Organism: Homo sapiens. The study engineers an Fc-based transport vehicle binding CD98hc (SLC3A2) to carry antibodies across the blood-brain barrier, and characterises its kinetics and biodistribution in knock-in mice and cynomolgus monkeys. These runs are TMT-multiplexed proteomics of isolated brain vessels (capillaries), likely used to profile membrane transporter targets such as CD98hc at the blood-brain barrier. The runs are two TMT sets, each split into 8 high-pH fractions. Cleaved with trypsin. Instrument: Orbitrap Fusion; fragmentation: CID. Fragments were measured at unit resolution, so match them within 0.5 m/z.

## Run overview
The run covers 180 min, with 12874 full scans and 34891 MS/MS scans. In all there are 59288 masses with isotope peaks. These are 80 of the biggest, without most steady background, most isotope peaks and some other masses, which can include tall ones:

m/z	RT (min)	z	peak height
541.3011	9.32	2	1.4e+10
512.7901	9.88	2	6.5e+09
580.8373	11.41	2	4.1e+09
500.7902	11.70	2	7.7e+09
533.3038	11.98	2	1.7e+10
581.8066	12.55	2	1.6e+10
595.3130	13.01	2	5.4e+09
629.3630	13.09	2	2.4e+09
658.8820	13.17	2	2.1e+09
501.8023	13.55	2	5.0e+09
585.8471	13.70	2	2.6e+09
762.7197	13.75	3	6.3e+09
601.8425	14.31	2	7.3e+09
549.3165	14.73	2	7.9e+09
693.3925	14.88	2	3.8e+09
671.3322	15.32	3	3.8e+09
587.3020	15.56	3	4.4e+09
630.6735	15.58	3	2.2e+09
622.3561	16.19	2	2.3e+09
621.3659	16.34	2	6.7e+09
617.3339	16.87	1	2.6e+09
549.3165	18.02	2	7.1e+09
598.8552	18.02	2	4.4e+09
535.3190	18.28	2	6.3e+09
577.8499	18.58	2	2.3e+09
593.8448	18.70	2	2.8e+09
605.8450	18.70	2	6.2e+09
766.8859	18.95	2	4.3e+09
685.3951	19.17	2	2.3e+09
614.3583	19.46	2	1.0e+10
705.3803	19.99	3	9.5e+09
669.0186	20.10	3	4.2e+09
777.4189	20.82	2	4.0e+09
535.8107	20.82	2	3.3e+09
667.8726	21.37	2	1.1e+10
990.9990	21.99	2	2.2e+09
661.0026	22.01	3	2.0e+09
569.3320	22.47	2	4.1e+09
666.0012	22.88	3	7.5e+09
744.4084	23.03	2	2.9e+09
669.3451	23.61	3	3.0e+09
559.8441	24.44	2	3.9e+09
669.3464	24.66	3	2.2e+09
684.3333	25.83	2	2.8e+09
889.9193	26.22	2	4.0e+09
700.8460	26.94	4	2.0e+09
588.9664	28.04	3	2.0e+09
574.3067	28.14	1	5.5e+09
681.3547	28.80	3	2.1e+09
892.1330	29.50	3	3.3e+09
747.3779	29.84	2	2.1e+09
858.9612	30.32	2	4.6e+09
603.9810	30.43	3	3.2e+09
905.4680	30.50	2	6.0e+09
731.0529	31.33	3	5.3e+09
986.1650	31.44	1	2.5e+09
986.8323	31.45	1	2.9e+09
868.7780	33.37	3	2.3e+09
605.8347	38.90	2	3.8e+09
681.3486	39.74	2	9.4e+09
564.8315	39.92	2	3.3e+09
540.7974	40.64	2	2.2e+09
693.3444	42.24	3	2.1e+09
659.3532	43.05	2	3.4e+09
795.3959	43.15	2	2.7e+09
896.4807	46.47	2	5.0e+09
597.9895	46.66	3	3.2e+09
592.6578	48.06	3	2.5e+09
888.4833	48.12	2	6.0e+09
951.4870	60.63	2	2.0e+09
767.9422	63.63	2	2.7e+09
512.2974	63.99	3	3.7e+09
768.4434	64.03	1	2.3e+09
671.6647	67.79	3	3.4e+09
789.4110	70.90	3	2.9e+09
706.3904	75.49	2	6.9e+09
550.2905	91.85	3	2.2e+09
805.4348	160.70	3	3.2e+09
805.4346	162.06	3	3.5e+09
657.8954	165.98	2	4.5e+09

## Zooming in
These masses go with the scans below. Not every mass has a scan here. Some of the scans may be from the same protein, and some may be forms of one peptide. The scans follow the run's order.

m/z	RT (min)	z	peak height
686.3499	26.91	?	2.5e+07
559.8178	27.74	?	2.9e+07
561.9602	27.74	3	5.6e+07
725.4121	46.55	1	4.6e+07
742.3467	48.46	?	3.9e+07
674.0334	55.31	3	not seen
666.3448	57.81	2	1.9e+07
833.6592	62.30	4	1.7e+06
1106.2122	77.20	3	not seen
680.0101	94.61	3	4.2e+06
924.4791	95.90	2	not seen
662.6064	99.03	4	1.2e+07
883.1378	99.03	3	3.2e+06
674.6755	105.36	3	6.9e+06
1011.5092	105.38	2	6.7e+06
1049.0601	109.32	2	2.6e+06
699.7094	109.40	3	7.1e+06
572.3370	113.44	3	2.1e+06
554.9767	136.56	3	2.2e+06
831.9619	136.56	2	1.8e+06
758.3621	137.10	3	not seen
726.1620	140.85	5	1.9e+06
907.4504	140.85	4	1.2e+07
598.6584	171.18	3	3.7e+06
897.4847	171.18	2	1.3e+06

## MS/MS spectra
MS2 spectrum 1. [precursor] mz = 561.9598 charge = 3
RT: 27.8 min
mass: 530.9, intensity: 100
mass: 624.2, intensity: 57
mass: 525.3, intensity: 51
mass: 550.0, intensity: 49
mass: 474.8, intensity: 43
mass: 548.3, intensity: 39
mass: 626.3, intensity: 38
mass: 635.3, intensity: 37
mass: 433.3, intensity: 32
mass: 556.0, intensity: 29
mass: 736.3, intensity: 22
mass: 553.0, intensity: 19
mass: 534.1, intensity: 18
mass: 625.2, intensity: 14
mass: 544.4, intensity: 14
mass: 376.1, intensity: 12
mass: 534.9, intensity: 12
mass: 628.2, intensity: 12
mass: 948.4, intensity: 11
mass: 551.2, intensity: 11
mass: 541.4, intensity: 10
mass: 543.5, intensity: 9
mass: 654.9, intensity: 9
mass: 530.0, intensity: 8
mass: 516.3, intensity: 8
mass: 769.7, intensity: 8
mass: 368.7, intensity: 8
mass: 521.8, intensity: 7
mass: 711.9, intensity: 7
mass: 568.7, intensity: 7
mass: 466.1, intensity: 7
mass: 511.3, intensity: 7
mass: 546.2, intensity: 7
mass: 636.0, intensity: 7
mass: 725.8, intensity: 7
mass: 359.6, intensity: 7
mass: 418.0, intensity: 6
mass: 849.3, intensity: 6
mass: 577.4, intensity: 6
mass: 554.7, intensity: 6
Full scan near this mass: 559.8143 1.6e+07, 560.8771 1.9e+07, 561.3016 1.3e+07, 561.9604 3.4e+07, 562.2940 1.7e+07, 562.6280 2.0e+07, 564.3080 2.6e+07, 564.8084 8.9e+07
Ranked matches:
* MHNQIPQVTSDGK[TMT6plex], almost certain, 99%
From: ATP-dependent RNA helicase DDX1 (DDX1, Q92499)
Ions assigned: 368.7 -> y5++, 376.1 -> y1, 418.0 -> y6++, 433.3 -> y2, 474.8 -> b8++, 511.3 -> b4, 516.3 -> b9-H2O++, 521.8 -> y8-H2O++, 525.3 -> b9++, 530.9 -> y8++, 548.3 -> y3, 556.0 -> precursor-H2O+++, 568.7 -> b10++, 624.2 -> b5, 625.2 -> b5 isotope, 626.3 -> b11++, 635.3 -> y4, 654.9 -> b12++, 736.3 -> y5, 849.3 -> b7, 948.4 -> b8

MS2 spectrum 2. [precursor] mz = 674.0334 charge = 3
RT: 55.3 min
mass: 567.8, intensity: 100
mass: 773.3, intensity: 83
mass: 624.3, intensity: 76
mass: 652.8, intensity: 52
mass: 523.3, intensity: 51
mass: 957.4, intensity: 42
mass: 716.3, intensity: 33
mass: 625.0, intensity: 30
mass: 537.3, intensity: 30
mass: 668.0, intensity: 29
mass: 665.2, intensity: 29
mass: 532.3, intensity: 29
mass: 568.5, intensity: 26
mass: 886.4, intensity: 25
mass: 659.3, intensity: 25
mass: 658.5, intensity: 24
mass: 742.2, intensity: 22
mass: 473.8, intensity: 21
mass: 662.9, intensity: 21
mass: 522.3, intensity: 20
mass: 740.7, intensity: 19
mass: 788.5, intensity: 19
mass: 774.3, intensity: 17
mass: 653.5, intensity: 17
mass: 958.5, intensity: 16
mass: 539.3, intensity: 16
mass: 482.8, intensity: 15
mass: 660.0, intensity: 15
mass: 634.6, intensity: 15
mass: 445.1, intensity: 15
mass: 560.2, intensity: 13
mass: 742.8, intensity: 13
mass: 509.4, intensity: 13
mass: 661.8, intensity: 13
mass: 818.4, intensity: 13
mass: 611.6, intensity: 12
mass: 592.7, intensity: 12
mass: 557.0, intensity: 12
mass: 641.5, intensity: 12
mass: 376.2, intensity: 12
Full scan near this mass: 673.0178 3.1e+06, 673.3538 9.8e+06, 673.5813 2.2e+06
Ranked matches:
* [TMT6plex]-AVHPGGDTVAIGGVDGNVR, almost certain, 99%
From: WD repeat-containing protein 1 (WDR1, O75083)
Ions assigned: 445.1 -> y4, 482.8 -> b8++, 509.4 -> a3, 523.3 -> b9-H2O++, 532.3 -> b9++, 537.3 -> b3, 560.2 -> y5, 567.8 -> b10++, 624.3 -> b11++, 652.8 -> b12++, 659.3 -> y6, 668.0 -> precursor-H2O+++, 716.3 -> y7, 742.8 -> y16++, 773.3 -> y8, 774.3 -> y8 isotope, 788.5 -> b15++, 886.4 -> y9, 957.4 -> y10, 958.5 -> y10 isotope

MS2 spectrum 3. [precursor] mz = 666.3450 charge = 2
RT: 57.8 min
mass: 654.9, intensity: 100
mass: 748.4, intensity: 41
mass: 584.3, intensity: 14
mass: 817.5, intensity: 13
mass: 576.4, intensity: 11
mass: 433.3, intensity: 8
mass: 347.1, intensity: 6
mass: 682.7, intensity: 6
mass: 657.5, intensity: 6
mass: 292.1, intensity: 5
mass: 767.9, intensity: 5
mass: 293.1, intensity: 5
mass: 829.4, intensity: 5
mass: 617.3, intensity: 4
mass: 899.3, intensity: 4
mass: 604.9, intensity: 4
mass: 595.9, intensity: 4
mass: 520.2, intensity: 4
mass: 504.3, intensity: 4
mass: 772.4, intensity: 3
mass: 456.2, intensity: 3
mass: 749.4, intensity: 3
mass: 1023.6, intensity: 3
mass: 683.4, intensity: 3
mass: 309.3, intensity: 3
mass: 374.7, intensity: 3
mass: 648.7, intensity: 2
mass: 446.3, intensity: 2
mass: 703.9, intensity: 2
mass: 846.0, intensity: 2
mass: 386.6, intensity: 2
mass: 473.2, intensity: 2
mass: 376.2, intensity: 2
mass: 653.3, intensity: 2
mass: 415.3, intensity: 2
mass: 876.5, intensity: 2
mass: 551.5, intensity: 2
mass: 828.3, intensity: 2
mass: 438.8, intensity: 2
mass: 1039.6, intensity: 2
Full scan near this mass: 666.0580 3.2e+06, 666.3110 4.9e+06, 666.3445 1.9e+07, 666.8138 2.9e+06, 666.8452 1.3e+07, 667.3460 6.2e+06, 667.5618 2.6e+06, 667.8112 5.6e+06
Ranked matches:
* YEYQPFAGK[TMT6plex], almost certain, 99%
From: WD repeat-containing protein 1 (WDR1, O75083)
Ions assigned: 293.1 -> b2, 374.7 -> y5++, 376.2 -> y1, 415.3 -> y2-H2O, 433.3 -> y2, 456.2 -> b3, 504.3 -> y3, 584.3 -> b4, 657.5 -> precursor-H2O++, 748.4 -> y5, 749.4 -> y5 isotope, 828.3 -> b6, 876.5 -> y6, 899.3 -> b7, 1039.6 -> y7

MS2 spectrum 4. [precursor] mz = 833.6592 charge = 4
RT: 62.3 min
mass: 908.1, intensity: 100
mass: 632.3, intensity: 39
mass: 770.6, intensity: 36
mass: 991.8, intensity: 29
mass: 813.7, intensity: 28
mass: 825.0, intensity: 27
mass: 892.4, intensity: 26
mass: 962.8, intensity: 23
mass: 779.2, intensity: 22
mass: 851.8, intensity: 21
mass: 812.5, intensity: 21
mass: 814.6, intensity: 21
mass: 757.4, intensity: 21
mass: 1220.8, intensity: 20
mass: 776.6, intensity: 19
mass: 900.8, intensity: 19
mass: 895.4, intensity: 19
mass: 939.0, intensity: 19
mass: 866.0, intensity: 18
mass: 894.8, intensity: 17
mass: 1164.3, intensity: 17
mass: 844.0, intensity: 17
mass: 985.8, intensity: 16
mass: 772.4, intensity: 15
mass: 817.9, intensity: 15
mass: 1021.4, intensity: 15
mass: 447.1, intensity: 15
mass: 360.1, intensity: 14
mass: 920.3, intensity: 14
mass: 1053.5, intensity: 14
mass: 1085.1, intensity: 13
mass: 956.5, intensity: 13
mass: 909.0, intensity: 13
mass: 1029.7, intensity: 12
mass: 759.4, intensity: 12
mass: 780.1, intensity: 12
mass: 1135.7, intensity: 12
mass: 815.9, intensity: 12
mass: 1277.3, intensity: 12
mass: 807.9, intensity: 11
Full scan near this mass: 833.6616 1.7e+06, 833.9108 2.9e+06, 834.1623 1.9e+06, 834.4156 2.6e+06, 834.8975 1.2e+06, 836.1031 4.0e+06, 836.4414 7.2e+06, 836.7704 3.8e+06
Ranked matches:
* [TMT6plex]-GAPPPGEPGLSHSGSEQPEQTGLLM[Oxidation]GGASGGAR, highly likely, 90%
From: Basal cell adhesion molecule (BCAM, P50895)
Ions assigned: 360.1 -> y4, 447.1 -> y5, 632.3 -> y8, 759.4 -> y16++, 770.6 -> b15-H2O++, 779.2 -> y9, 780.1 -> y9 isotope, 844.0 -> b16++, 892.4 -> y10, 895.4 -> y28+++, 908.1 -> b17++, 956.5 -> b18++, 1021.4 -> b19++, 1085.1 -> b20++, 1135.7 -> b21++, 1164.3 -> b22++, 1220.8 -> b23++, 1277.3 -> b24++

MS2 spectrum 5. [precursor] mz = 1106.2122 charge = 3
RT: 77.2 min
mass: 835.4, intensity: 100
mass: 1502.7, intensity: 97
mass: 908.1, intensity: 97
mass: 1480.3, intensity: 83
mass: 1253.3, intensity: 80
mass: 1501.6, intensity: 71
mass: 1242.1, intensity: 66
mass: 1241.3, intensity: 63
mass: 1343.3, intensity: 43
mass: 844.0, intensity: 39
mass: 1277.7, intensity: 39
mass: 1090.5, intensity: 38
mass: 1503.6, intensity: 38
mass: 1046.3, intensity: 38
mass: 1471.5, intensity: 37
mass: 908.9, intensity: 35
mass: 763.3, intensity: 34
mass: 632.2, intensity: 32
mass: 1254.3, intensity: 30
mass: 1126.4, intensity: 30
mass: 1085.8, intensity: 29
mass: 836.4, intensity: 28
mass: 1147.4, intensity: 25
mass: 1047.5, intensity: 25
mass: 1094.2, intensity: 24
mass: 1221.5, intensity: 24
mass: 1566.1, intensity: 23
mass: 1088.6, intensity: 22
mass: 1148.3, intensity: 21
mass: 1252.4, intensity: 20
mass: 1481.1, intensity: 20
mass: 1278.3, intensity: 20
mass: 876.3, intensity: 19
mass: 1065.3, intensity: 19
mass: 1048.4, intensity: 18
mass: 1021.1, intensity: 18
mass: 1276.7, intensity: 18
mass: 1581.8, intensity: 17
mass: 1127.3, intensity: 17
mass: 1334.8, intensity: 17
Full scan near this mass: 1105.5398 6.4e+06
Against scan 4, this peptide measures about 14.99 Da lighter. The peaks in common include scan 4's b16++, b17++, b19++, b24++ and y8.
Ranked matches:
* [TMT6plex]-GAPPPGEPGLSHSGSEQPEQ[Deamidated]TGLLMGGASGGAR, more likely than not, 70%
* [TMT6plex]-GAPPPGEPGLSHSGSEQPEQTGLLMGGASGGAR as its M+1 isotope, less likely, 15%
The 1 Da shift has two readings: isotope or deamidation.
From: Basal cell adhesion molecule (BCAM, P50895)
Ions assigned for the leading candidate: 632.2 -> y8, 763.3 -> y9, 835.4 -> b7, 836.4 -> b7 isotope, 844.0 -> b16++, 876.3 -> y10, 908.1 -> b17++, 1021.1 -> b19++, 1046.3 -> y12, 1047.5 -> y12 isotope, 1085.8 -> b20++, 1147.4 -> y13, 1148.3 -> y13 isotope, 1221.5 -> b23++, 1241.3 -> y26++, 1276.7 -> y14, 1277.7 -> b24++, 1334.8 -> y28++, 1343.3 -> b25++, 1480.3 -> y31++, 1502.7 -> y16, 1503.6 -> y16 isotope

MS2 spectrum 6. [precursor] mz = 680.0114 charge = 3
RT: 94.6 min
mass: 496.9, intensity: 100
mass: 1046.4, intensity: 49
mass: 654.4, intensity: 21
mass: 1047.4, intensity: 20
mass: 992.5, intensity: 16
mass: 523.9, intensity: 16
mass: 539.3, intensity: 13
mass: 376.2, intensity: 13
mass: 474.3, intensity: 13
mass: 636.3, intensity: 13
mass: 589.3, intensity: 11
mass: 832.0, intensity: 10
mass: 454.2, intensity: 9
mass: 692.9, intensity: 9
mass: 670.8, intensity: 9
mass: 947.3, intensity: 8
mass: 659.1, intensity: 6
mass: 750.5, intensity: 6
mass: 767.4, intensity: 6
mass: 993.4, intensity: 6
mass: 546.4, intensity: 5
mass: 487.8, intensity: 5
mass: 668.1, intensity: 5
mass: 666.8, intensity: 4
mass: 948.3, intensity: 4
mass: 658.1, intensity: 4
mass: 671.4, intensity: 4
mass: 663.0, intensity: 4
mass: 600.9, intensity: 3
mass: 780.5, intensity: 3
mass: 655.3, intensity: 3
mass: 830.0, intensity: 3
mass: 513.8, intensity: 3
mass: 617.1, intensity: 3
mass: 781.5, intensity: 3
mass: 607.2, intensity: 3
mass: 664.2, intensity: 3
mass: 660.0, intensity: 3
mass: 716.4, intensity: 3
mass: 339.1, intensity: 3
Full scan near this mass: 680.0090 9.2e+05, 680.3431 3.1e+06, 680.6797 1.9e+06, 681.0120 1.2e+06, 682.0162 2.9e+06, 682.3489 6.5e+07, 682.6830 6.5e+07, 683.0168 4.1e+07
Ranked matches:
* M[Oxidation]APYQGPDAVPGALDYK[TMT6plex], more likely than not, 80%
* MAP[Oxidation]YQGPDAVPGALDYK[TMT6plex], less likely, 20%
These differ only in where the modification sits.
From: Alpha-actinin-4 (ACTN4, O43707)
Ions assigned for the leading candidate: 376.2 -> y1, 474.3 -> b9++, 496.9 -> y7++, 523.9 -> b10++, 539.3 -> y2, 546.4 -> y8++, 600.9 -> b12++, 607.2 -> b5, 636.3 -> b13++ or y3-H2O, 654.4 -> y3, 655.3 -> y3 isotope, 692.9 -> b14++, 716.4 -> y12++, 767.4 -> y4, 780.5 -> y13++, 832.0 -> b16++, 947.3 -> b9, 948.3 -> b9 isotope, 992.5 -> y7, 993.4 -> y7 isotope, 1046.4 -> b10, 1047.4 -> b10 isotope

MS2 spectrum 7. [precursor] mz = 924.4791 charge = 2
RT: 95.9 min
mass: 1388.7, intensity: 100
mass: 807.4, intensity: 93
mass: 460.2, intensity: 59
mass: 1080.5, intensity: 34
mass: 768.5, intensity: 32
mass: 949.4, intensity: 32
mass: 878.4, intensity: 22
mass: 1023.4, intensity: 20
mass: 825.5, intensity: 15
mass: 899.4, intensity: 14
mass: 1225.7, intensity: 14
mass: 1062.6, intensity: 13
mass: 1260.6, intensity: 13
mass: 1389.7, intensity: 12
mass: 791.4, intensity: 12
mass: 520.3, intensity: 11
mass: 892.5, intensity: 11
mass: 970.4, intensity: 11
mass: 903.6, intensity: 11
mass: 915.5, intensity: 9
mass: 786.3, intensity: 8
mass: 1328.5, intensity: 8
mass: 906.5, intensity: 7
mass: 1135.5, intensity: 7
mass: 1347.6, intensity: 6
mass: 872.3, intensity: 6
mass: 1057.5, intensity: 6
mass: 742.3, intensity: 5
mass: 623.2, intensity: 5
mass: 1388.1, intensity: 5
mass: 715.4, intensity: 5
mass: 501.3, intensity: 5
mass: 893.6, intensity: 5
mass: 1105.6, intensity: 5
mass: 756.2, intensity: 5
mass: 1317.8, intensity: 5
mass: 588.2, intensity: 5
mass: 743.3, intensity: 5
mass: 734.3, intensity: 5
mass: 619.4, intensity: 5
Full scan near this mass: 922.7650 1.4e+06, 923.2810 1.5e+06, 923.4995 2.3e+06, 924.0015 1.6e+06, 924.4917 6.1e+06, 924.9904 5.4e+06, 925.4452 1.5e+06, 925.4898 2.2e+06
Ranked matches:
* YAPSGFYIASGDVSGK[TMT6plex], highly likely, 90%
From: WD repeat-containing protein 1 (WDR1, O75083)
Ions assigned: 520.3 -> y3, 619.4 -> y4, 623.2 -> b6, 715.4 -> y12++, 734.3 -> y5, 786.3 -> b7, 791.4 -> y6, 807.4 -> y14++, 878.4 -> y7, 899.4 -> b8, 915.5 -> precursor-H2O++, 949.4 -> y8, 970.4 -> b9, 1057.5 -> b10, 1062.6 -> y9, 1225.7 -> y10, 1328.5 -> b13

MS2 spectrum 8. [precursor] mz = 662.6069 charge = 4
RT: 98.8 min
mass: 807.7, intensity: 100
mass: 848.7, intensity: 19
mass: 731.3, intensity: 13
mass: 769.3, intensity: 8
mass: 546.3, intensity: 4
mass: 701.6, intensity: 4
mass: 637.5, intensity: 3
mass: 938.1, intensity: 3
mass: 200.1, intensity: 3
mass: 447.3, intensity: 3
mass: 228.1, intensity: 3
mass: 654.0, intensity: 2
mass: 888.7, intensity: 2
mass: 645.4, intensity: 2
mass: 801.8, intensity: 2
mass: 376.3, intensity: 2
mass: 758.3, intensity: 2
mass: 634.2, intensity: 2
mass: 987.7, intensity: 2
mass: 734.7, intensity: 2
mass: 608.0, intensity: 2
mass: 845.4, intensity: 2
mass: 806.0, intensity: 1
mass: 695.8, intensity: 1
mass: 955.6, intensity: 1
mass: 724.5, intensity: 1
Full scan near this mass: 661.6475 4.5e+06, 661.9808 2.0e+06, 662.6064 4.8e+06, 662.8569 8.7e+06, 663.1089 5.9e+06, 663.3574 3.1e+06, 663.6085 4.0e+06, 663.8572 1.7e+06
Ranked matches:
* NIDNPALADIYTEHAHQVVVAK[TMT6plex], almost certain, 99%
From: WD repeat-containing protein 1 (WDR1, O75083)
Ions assigned: 200.1 -> a2, 228.1 -> b2, 376.3 -> y1, 447.3 -> y2, 546.3 -> y3, 637.5 -> y15+++, 645.4 -> y4, 701.6 -> b19+++, 731.3 -> y18+++, 758.3 -> b21+++, 769.3 -> y19+++, 807.7 -> y20+++, 888.7 -> b16++

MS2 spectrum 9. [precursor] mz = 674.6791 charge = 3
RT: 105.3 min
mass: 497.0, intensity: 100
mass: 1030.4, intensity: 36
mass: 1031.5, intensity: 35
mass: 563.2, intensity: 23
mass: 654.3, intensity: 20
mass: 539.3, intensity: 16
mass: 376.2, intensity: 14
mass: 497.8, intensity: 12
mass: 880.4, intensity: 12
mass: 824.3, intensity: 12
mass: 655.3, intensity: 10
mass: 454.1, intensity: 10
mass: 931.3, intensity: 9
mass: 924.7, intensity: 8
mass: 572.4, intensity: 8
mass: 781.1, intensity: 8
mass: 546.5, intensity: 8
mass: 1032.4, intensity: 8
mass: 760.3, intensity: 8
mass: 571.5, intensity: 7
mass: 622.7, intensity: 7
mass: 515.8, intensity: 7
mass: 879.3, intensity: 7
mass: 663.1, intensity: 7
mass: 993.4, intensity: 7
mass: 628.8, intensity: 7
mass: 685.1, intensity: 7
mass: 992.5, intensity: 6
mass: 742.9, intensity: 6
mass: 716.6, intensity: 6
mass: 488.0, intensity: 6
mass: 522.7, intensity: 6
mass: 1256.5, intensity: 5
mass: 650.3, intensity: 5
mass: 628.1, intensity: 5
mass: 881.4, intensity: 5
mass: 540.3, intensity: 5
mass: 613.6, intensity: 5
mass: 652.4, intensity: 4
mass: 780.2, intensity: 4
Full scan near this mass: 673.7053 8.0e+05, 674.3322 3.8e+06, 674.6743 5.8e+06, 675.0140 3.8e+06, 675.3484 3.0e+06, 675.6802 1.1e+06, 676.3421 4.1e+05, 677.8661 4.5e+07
Ranked matches:
* MAPYQGPDAVPGALDYK[TMT6plex], highly likely, 90%
From: Alpha-actinin-4 (ACTN4, O43707)
Ions assigned: 376.2 -> y1, 497.0 -> y7++, 515.8 -> b10++, 539.3 -> y2, 540.3 -> y2 isotope, 546.5 -> y8++, 563.2 -> a5, 628.1 -> b13++, 654.3 -> y3, 655.3 -> y3 isotope, 716.6 -> y12++, 824.3 -> b16++, 931.3 -> b9, 992.5 -> y7, 1030.4 -> b10

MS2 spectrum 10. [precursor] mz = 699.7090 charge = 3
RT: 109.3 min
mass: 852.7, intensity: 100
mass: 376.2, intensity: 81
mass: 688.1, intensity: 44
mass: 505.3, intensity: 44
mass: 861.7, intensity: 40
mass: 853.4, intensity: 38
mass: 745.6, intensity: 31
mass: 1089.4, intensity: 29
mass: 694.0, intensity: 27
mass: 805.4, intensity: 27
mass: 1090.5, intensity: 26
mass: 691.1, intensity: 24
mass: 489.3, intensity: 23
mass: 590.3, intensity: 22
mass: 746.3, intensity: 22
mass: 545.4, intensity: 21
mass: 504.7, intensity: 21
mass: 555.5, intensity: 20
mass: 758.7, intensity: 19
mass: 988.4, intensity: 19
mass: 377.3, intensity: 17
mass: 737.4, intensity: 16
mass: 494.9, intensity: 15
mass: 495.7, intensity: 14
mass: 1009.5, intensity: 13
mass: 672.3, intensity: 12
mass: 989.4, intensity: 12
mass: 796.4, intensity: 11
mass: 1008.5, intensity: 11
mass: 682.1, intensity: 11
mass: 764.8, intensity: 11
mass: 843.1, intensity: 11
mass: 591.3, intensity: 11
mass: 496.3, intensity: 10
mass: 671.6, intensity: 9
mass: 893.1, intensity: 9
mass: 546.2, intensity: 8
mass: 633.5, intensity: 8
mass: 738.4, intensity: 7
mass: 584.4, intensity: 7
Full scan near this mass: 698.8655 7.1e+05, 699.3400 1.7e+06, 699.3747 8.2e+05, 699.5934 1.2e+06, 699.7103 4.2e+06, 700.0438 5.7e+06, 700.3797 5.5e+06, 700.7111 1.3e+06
Ranked matches:
* [TMT6plex]-DTGENLETPSSFTIK[TMT6plex], almost certain, 99%
From: Cadherin-5 (CDH5, P33151)
Ions assigned: 376.2 -> y1, 377.3 -> y1 isotope, 489.3 -> y2, 494.9 -> b7++, 504.7 -> y7++, 545.4 -> b8++, 555.5 -> y8++, 590.3 -> y3, 591.3 -> y3 isotope, 694.0 -> precursor-H2O+++, 737.4 -> y4, 738.4 -> y4 isotope, 745.6 -> b12-H2O++, 746.3 -> b5, 852.7 -> b14-H2O++, 861.7 -> b14++, 988.4 -> b7, 989.4 -> b7 isotope, 1008.5 -> y7, 1089.4 -> b8

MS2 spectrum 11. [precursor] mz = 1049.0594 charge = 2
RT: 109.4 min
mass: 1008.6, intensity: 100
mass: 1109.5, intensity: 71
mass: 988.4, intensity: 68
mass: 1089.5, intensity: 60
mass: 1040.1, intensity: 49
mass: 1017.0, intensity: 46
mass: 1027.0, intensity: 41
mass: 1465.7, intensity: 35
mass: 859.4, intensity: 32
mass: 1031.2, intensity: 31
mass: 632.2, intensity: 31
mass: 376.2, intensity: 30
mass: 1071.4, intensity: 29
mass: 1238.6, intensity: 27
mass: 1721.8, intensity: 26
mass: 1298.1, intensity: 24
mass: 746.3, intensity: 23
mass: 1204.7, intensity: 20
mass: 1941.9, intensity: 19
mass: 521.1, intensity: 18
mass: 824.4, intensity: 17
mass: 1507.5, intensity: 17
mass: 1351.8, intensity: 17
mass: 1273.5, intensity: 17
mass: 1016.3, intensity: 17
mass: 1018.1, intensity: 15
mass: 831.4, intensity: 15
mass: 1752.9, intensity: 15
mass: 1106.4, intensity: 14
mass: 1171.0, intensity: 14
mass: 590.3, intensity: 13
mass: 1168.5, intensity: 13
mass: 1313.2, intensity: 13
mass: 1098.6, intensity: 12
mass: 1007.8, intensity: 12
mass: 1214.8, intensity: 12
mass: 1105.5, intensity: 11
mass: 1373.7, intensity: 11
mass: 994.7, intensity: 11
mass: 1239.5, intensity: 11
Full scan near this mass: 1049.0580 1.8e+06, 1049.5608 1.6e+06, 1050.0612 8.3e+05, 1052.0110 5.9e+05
Same neutral mass as scan 10, in a different charge state and at about the same time. Shared peaks include that scan's b5, b7, b8, y1, y3 and y7.
Ranked matches:
* [TMT6plex]-DTGENLETPSSFTIK[TMT6plex], almost certain, 99%
From: Cadherin-5 (CDH5, P33151)
Ions assigned: 376.2 -> y1, 590.3 -> y3, 632.2 -> b4, 746.3 -> b5, 824.4 -> y5, 831.4 -> a6, 859.4 -> b6, 988.4 -> b7, 1008.6 -> y7, 1040.1 -> precursor-H2O++, 1071.4 -> b8-H2O, 1089.5 -> b8, 1109.5 -> y8, 1168.5 -> b9-H2O, 1238.6 -> y9, 1239.5 -> y9 isotope, 1273.5 -> b10, 1351.8 -> y10, 1465.7 -> y11, 1507.5 -> b12, 1721.8 -> b14, 1752.9 -> y14

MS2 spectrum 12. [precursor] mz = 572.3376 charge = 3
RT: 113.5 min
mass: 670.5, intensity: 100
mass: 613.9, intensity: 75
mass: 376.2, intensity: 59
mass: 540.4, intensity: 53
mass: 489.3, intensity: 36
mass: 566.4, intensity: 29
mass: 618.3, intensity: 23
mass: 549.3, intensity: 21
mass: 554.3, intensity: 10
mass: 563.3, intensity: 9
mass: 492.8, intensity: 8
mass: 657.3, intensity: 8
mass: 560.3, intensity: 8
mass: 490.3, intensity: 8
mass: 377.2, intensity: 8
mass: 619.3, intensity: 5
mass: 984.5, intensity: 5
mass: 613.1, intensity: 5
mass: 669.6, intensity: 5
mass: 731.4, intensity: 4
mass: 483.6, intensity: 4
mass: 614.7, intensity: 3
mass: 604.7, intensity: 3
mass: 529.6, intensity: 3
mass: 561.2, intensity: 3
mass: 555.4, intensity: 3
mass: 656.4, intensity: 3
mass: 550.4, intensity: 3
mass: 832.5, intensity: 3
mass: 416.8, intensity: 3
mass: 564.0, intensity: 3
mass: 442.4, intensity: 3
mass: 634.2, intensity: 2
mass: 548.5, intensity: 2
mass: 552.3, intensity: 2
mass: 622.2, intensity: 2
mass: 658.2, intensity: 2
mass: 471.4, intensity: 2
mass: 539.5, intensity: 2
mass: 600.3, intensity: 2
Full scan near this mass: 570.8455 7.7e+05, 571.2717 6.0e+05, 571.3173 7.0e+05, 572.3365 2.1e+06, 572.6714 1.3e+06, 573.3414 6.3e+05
Ranked matches:
* [TMT6plex]-EALNPETIEIK[TMT6plex], almost certain, 99%
From: Neural cell adhesion molecule 2 (NCAM2, O15394)
Ions assigned: 376.2 -> y1, 377.2 -> y1 isotope, 416.8 -> y5++, 489.3 -> y2, 490.3 -> y2 isotope, 492.8 -> b7++, 540.4 -> b8-H2O++, 549.3 -> b8++, 566.4 -> precursor-H2O+++, 613.9 -> b9++, 618.3 -> y3, 619.3 -> y3 isotope, 657.3 -> b4, 658.2 -> b4 isotope, 670.5 -> b10++, 731.4 -> y4, 832.5 -> y5, 984.5 -> b7

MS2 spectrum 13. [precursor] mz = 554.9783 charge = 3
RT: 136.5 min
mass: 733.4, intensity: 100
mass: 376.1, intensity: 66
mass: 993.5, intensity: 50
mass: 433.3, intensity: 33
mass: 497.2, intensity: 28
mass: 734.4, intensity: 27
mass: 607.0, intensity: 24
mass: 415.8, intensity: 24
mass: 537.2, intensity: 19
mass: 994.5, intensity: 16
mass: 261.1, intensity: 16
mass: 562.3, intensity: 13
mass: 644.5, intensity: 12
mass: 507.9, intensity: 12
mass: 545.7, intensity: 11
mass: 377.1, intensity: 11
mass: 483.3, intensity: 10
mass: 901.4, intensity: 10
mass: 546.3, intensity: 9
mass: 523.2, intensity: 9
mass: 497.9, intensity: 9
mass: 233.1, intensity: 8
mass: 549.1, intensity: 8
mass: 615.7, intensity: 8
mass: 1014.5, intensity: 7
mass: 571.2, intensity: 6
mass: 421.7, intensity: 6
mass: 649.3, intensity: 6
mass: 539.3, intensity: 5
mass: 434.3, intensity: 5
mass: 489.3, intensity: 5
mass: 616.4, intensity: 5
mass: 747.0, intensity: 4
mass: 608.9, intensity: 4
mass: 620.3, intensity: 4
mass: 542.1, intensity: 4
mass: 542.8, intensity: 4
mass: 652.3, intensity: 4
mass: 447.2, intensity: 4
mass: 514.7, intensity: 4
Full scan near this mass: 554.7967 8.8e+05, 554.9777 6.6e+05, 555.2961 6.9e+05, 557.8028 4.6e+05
Ranked matches:
* VAYLDPLELSEGK[TMT6plex], almost certain, 99%
From: Basal cell adhesion molecule (BCAM, P50895)
Ions assigned: 376.1 -> y1, 377.1 -> y1 isotope, 433.3 -> y2, 434.3 -> y2 isotope, 447.2 -> b4, 507.9 -> b9++, 549.1 -> precursor-H2O+++, 562.3 -> y3 or b5, 607.0 -> b11-H2O++, 608.9 -> y9++, 615.7 -> b11++, 644.5 -> b12++, 649.3 -> y4, 747.0 -> y11++, 901.4 -> b8, 1014.5 -> b9

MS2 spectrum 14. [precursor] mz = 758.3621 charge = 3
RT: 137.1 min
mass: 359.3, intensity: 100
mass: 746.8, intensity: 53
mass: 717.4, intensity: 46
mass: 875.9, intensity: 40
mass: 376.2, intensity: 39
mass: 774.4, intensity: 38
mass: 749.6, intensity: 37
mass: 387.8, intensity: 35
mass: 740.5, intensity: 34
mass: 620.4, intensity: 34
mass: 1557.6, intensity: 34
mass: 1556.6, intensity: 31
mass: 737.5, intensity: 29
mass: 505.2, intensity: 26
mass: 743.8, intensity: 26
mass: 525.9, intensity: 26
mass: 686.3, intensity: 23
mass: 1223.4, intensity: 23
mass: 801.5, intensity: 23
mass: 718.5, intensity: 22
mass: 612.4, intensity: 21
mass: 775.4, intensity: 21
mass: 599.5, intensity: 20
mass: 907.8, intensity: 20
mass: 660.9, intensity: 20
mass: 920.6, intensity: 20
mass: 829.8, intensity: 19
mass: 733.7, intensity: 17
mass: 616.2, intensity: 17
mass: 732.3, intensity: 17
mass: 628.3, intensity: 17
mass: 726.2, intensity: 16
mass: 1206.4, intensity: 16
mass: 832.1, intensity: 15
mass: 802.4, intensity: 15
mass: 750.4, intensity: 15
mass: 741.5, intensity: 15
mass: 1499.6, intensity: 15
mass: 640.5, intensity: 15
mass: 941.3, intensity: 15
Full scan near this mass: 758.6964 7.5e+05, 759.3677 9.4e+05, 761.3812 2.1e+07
Ranked matches:
* LATGSDDNC[Carbamidomethyl]AAFFEGPPFK[TMT6plex], highly likely, 90%
From: WD repeat-containing protein 1 (WDR1, O75083)
Ions assigned: 359.3 -> y4++, 376.2 -> y1, 387.8 -> y5++ or b8++, 505.2 -> y2-H2O, 525.9 -> y7++, 599.5 -> y8++, 612.4 -> b12++, 620.4 -> y3, 717.4 -> y4, 718.5 -> y4 isotope, 774.4 -> y5, 775.4 -> y5 isotope, 875.9 -> b17++, 1206.4 -> b12-NH3, 1223.4 -> b12, 1499.6 -> b14, 1556.6 -> b15, 1557.6 -> b15 isotope

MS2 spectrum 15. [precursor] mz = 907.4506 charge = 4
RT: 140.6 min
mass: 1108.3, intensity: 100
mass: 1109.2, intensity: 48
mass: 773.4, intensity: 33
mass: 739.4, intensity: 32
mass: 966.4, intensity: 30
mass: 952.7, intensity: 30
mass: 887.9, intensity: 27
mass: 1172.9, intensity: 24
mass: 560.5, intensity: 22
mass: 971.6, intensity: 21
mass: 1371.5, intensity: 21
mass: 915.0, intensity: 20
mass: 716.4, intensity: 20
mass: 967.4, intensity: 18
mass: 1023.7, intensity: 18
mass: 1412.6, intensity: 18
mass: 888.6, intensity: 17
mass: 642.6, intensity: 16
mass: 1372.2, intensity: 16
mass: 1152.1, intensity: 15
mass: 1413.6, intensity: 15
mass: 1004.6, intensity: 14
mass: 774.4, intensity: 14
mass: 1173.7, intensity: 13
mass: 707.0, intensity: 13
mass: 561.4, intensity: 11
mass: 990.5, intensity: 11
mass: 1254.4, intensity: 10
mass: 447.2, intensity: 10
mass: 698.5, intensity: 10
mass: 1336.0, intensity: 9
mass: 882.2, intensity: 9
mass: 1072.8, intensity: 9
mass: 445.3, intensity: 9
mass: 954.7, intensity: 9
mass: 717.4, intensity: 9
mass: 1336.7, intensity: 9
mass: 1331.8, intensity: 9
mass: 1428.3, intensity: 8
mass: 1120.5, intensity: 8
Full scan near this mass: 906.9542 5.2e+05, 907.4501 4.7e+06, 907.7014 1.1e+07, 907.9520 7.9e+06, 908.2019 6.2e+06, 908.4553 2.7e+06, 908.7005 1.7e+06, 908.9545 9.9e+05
Compared with scan 2, this peptide measures about 1606.69 Da heavier. Recurring here: that scan's y4, y7 and y8. Moved by the same mass, divided by the ion's charge: that scan's b9++ to 1336.0 (b23++ here), b10++ to 1371.5 (b24++ here).
Ranked matches:
* [TMT6plex]-C[Carbamidomethyl]FSIDNPGYEPEVVAVHPGGDTVAIGGVDGNVR, highly likely, 90%
From: WD repeat-containing protein 1 (WDR1, O75083)
Ions assigned: 445.3 -> y4, 707.0 -> y22+++ or b10++, 716.4 -> y7, 717.4 -> y7 isotope, 739.4 -> y23+++, 773.4 -> y8, 774.4 -> y8 isotope, 966.4 -> b6, 967.4 -> b6 isotope, 1072.8 -> b17++, 1108.3 -> y23++, 1120.5 -> b8, 1172.9 -> y24++, 1254.4 -> y25++, 1336.0 -> b23++, 1371.5 -> b24++, 1412.6 -> b10, 1413.6 -> b10 isotope

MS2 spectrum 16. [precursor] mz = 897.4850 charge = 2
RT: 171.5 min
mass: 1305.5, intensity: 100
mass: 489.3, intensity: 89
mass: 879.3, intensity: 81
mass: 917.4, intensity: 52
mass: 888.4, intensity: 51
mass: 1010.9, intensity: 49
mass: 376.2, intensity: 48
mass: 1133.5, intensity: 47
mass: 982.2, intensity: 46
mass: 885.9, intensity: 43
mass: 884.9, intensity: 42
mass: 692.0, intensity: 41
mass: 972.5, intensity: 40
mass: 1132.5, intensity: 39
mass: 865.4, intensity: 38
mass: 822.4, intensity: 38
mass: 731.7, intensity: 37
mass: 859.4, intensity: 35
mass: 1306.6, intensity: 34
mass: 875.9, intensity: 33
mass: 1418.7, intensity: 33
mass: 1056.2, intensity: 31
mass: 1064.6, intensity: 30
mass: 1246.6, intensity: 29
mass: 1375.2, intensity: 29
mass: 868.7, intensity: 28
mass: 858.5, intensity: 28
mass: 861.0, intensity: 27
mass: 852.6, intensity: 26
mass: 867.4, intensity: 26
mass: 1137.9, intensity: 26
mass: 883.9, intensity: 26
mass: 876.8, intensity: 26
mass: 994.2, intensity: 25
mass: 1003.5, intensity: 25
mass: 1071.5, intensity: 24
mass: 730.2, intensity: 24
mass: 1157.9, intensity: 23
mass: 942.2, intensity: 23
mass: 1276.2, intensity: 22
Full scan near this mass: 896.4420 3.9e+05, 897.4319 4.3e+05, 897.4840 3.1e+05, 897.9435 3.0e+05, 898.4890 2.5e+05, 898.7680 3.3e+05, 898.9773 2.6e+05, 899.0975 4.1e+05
Ranked matches:
* [TMT6plex]-EELEELMSDIK[TMT6plex], almost certain, 99%
From: Syntaxin-1A (STX1A, Q16623)
Ions assigned: 376.2 -> y1, 489.3 -> y2, 730.2 -> b4, 822.4 -> y5, 859.4 -> b5, 888.4 -> precursor-H2O++, 972.5 -> b6, 1064.6 -> y7, 1305.5 -> b9, 1306.6 -> y9, 1418.7 -> b10

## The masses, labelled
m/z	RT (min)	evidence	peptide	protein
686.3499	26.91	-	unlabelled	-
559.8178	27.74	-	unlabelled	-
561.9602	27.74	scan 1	MHNQIPQVTSDGK[TMT6plex]	DDX1
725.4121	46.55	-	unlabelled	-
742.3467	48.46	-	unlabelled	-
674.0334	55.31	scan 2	[TMT6plex]-AVHPGGDTVAIGGVDGNVR	WDR1
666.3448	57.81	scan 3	YEYQPFAGK[TMT6plex]	WDR1
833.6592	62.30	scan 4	[TMT6plex]-GAPPPGEPGLSHSGSEQPEQTGLLM[Oxidation]GGASGGAR	BCAM
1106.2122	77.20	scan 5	[TMT6plex]-GAPPPGEPGLSHSGSEQPEQ[Deamidated]TGLLMGGASGGAR (uncertain)	BCAM
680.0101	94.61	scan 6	M[Oxidation]APYQGPDAVPGALDYK[TMT6plex] (site uncertain)	ACTN4
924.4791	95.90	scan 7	YAPSGFYIASGDVSGK[TMT6plex]	WDR1
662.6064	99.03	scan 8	NIDNPALADIYTEHAHQVVVAK[TMT6plex]	WDR1
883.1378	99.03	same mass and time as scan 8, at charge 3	NIDNPALADIYTEHAHQVVVAK[TMT6plex]	WDR1
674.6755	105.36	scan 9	MAPYQGPDAVPGALDYK[TMT6plex]	ACTN4
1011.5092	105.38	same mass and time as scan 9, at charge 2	MAPYQGPDAVPGALDYK[TMT6plex]	ACTN4
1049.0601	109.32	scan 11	[TMT6plex]-DTGENLETPSSFTIK[TMT6plex]	CDH5
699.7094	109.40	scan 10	[TMT6plex]-DTGENLETPSSFTIK[TMT6plex]	CDH5
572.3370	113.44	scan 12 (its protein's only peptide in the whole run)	[TMT6plex]-EALNPETIEIK[TMT6plex]	NCAM2 (rests on one peptide)
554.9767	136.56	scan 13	VAYLDPLELSEGK[TMT6plex]	BCAM
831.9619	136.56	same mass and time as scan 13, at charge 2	VAYLDPLELSEGK[TMT6plex]	BCAM
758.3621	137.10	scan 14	LATGSDDNC[Carbamidomethyl]AAFFEGPPFK[TMT6plex]	WDR1
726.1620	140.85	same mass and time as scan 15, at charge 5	[TMT6plex]-C[Carbamidomethyl]FSIDNPGYEPEVVAVHPGGDTVAIGGVDGNVR	WDR1
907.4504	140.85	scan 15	[TMT6plex]-C[Carbamidomethyl]FSIDNPGYEPEVVAVHPGGDTVAIGGVDGNVR	WDR1
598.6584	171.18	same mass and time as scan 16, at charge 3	[TMT6plex]-EELEELMSDIK[TMT6plex]	STX1A
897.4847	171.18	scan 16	[TMT6plex]-EELEELMSDIK[TMT6plex]	STX1A

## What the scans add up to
- Scans 2, 3, 7, 8, 14 and 15: 6 peptides of WD repeat-containing protein 1 (WDR1, O75083). These scans cover residues 44-81, 96-104, 162-180 and 438-470 of its 606 residues.
- Scans 4, 5 and 13: 2 peptides of Basal cell adhesion molecule (BCAM, P50895). These scans cover residues 358-370 and 586-618 of its 628 residues.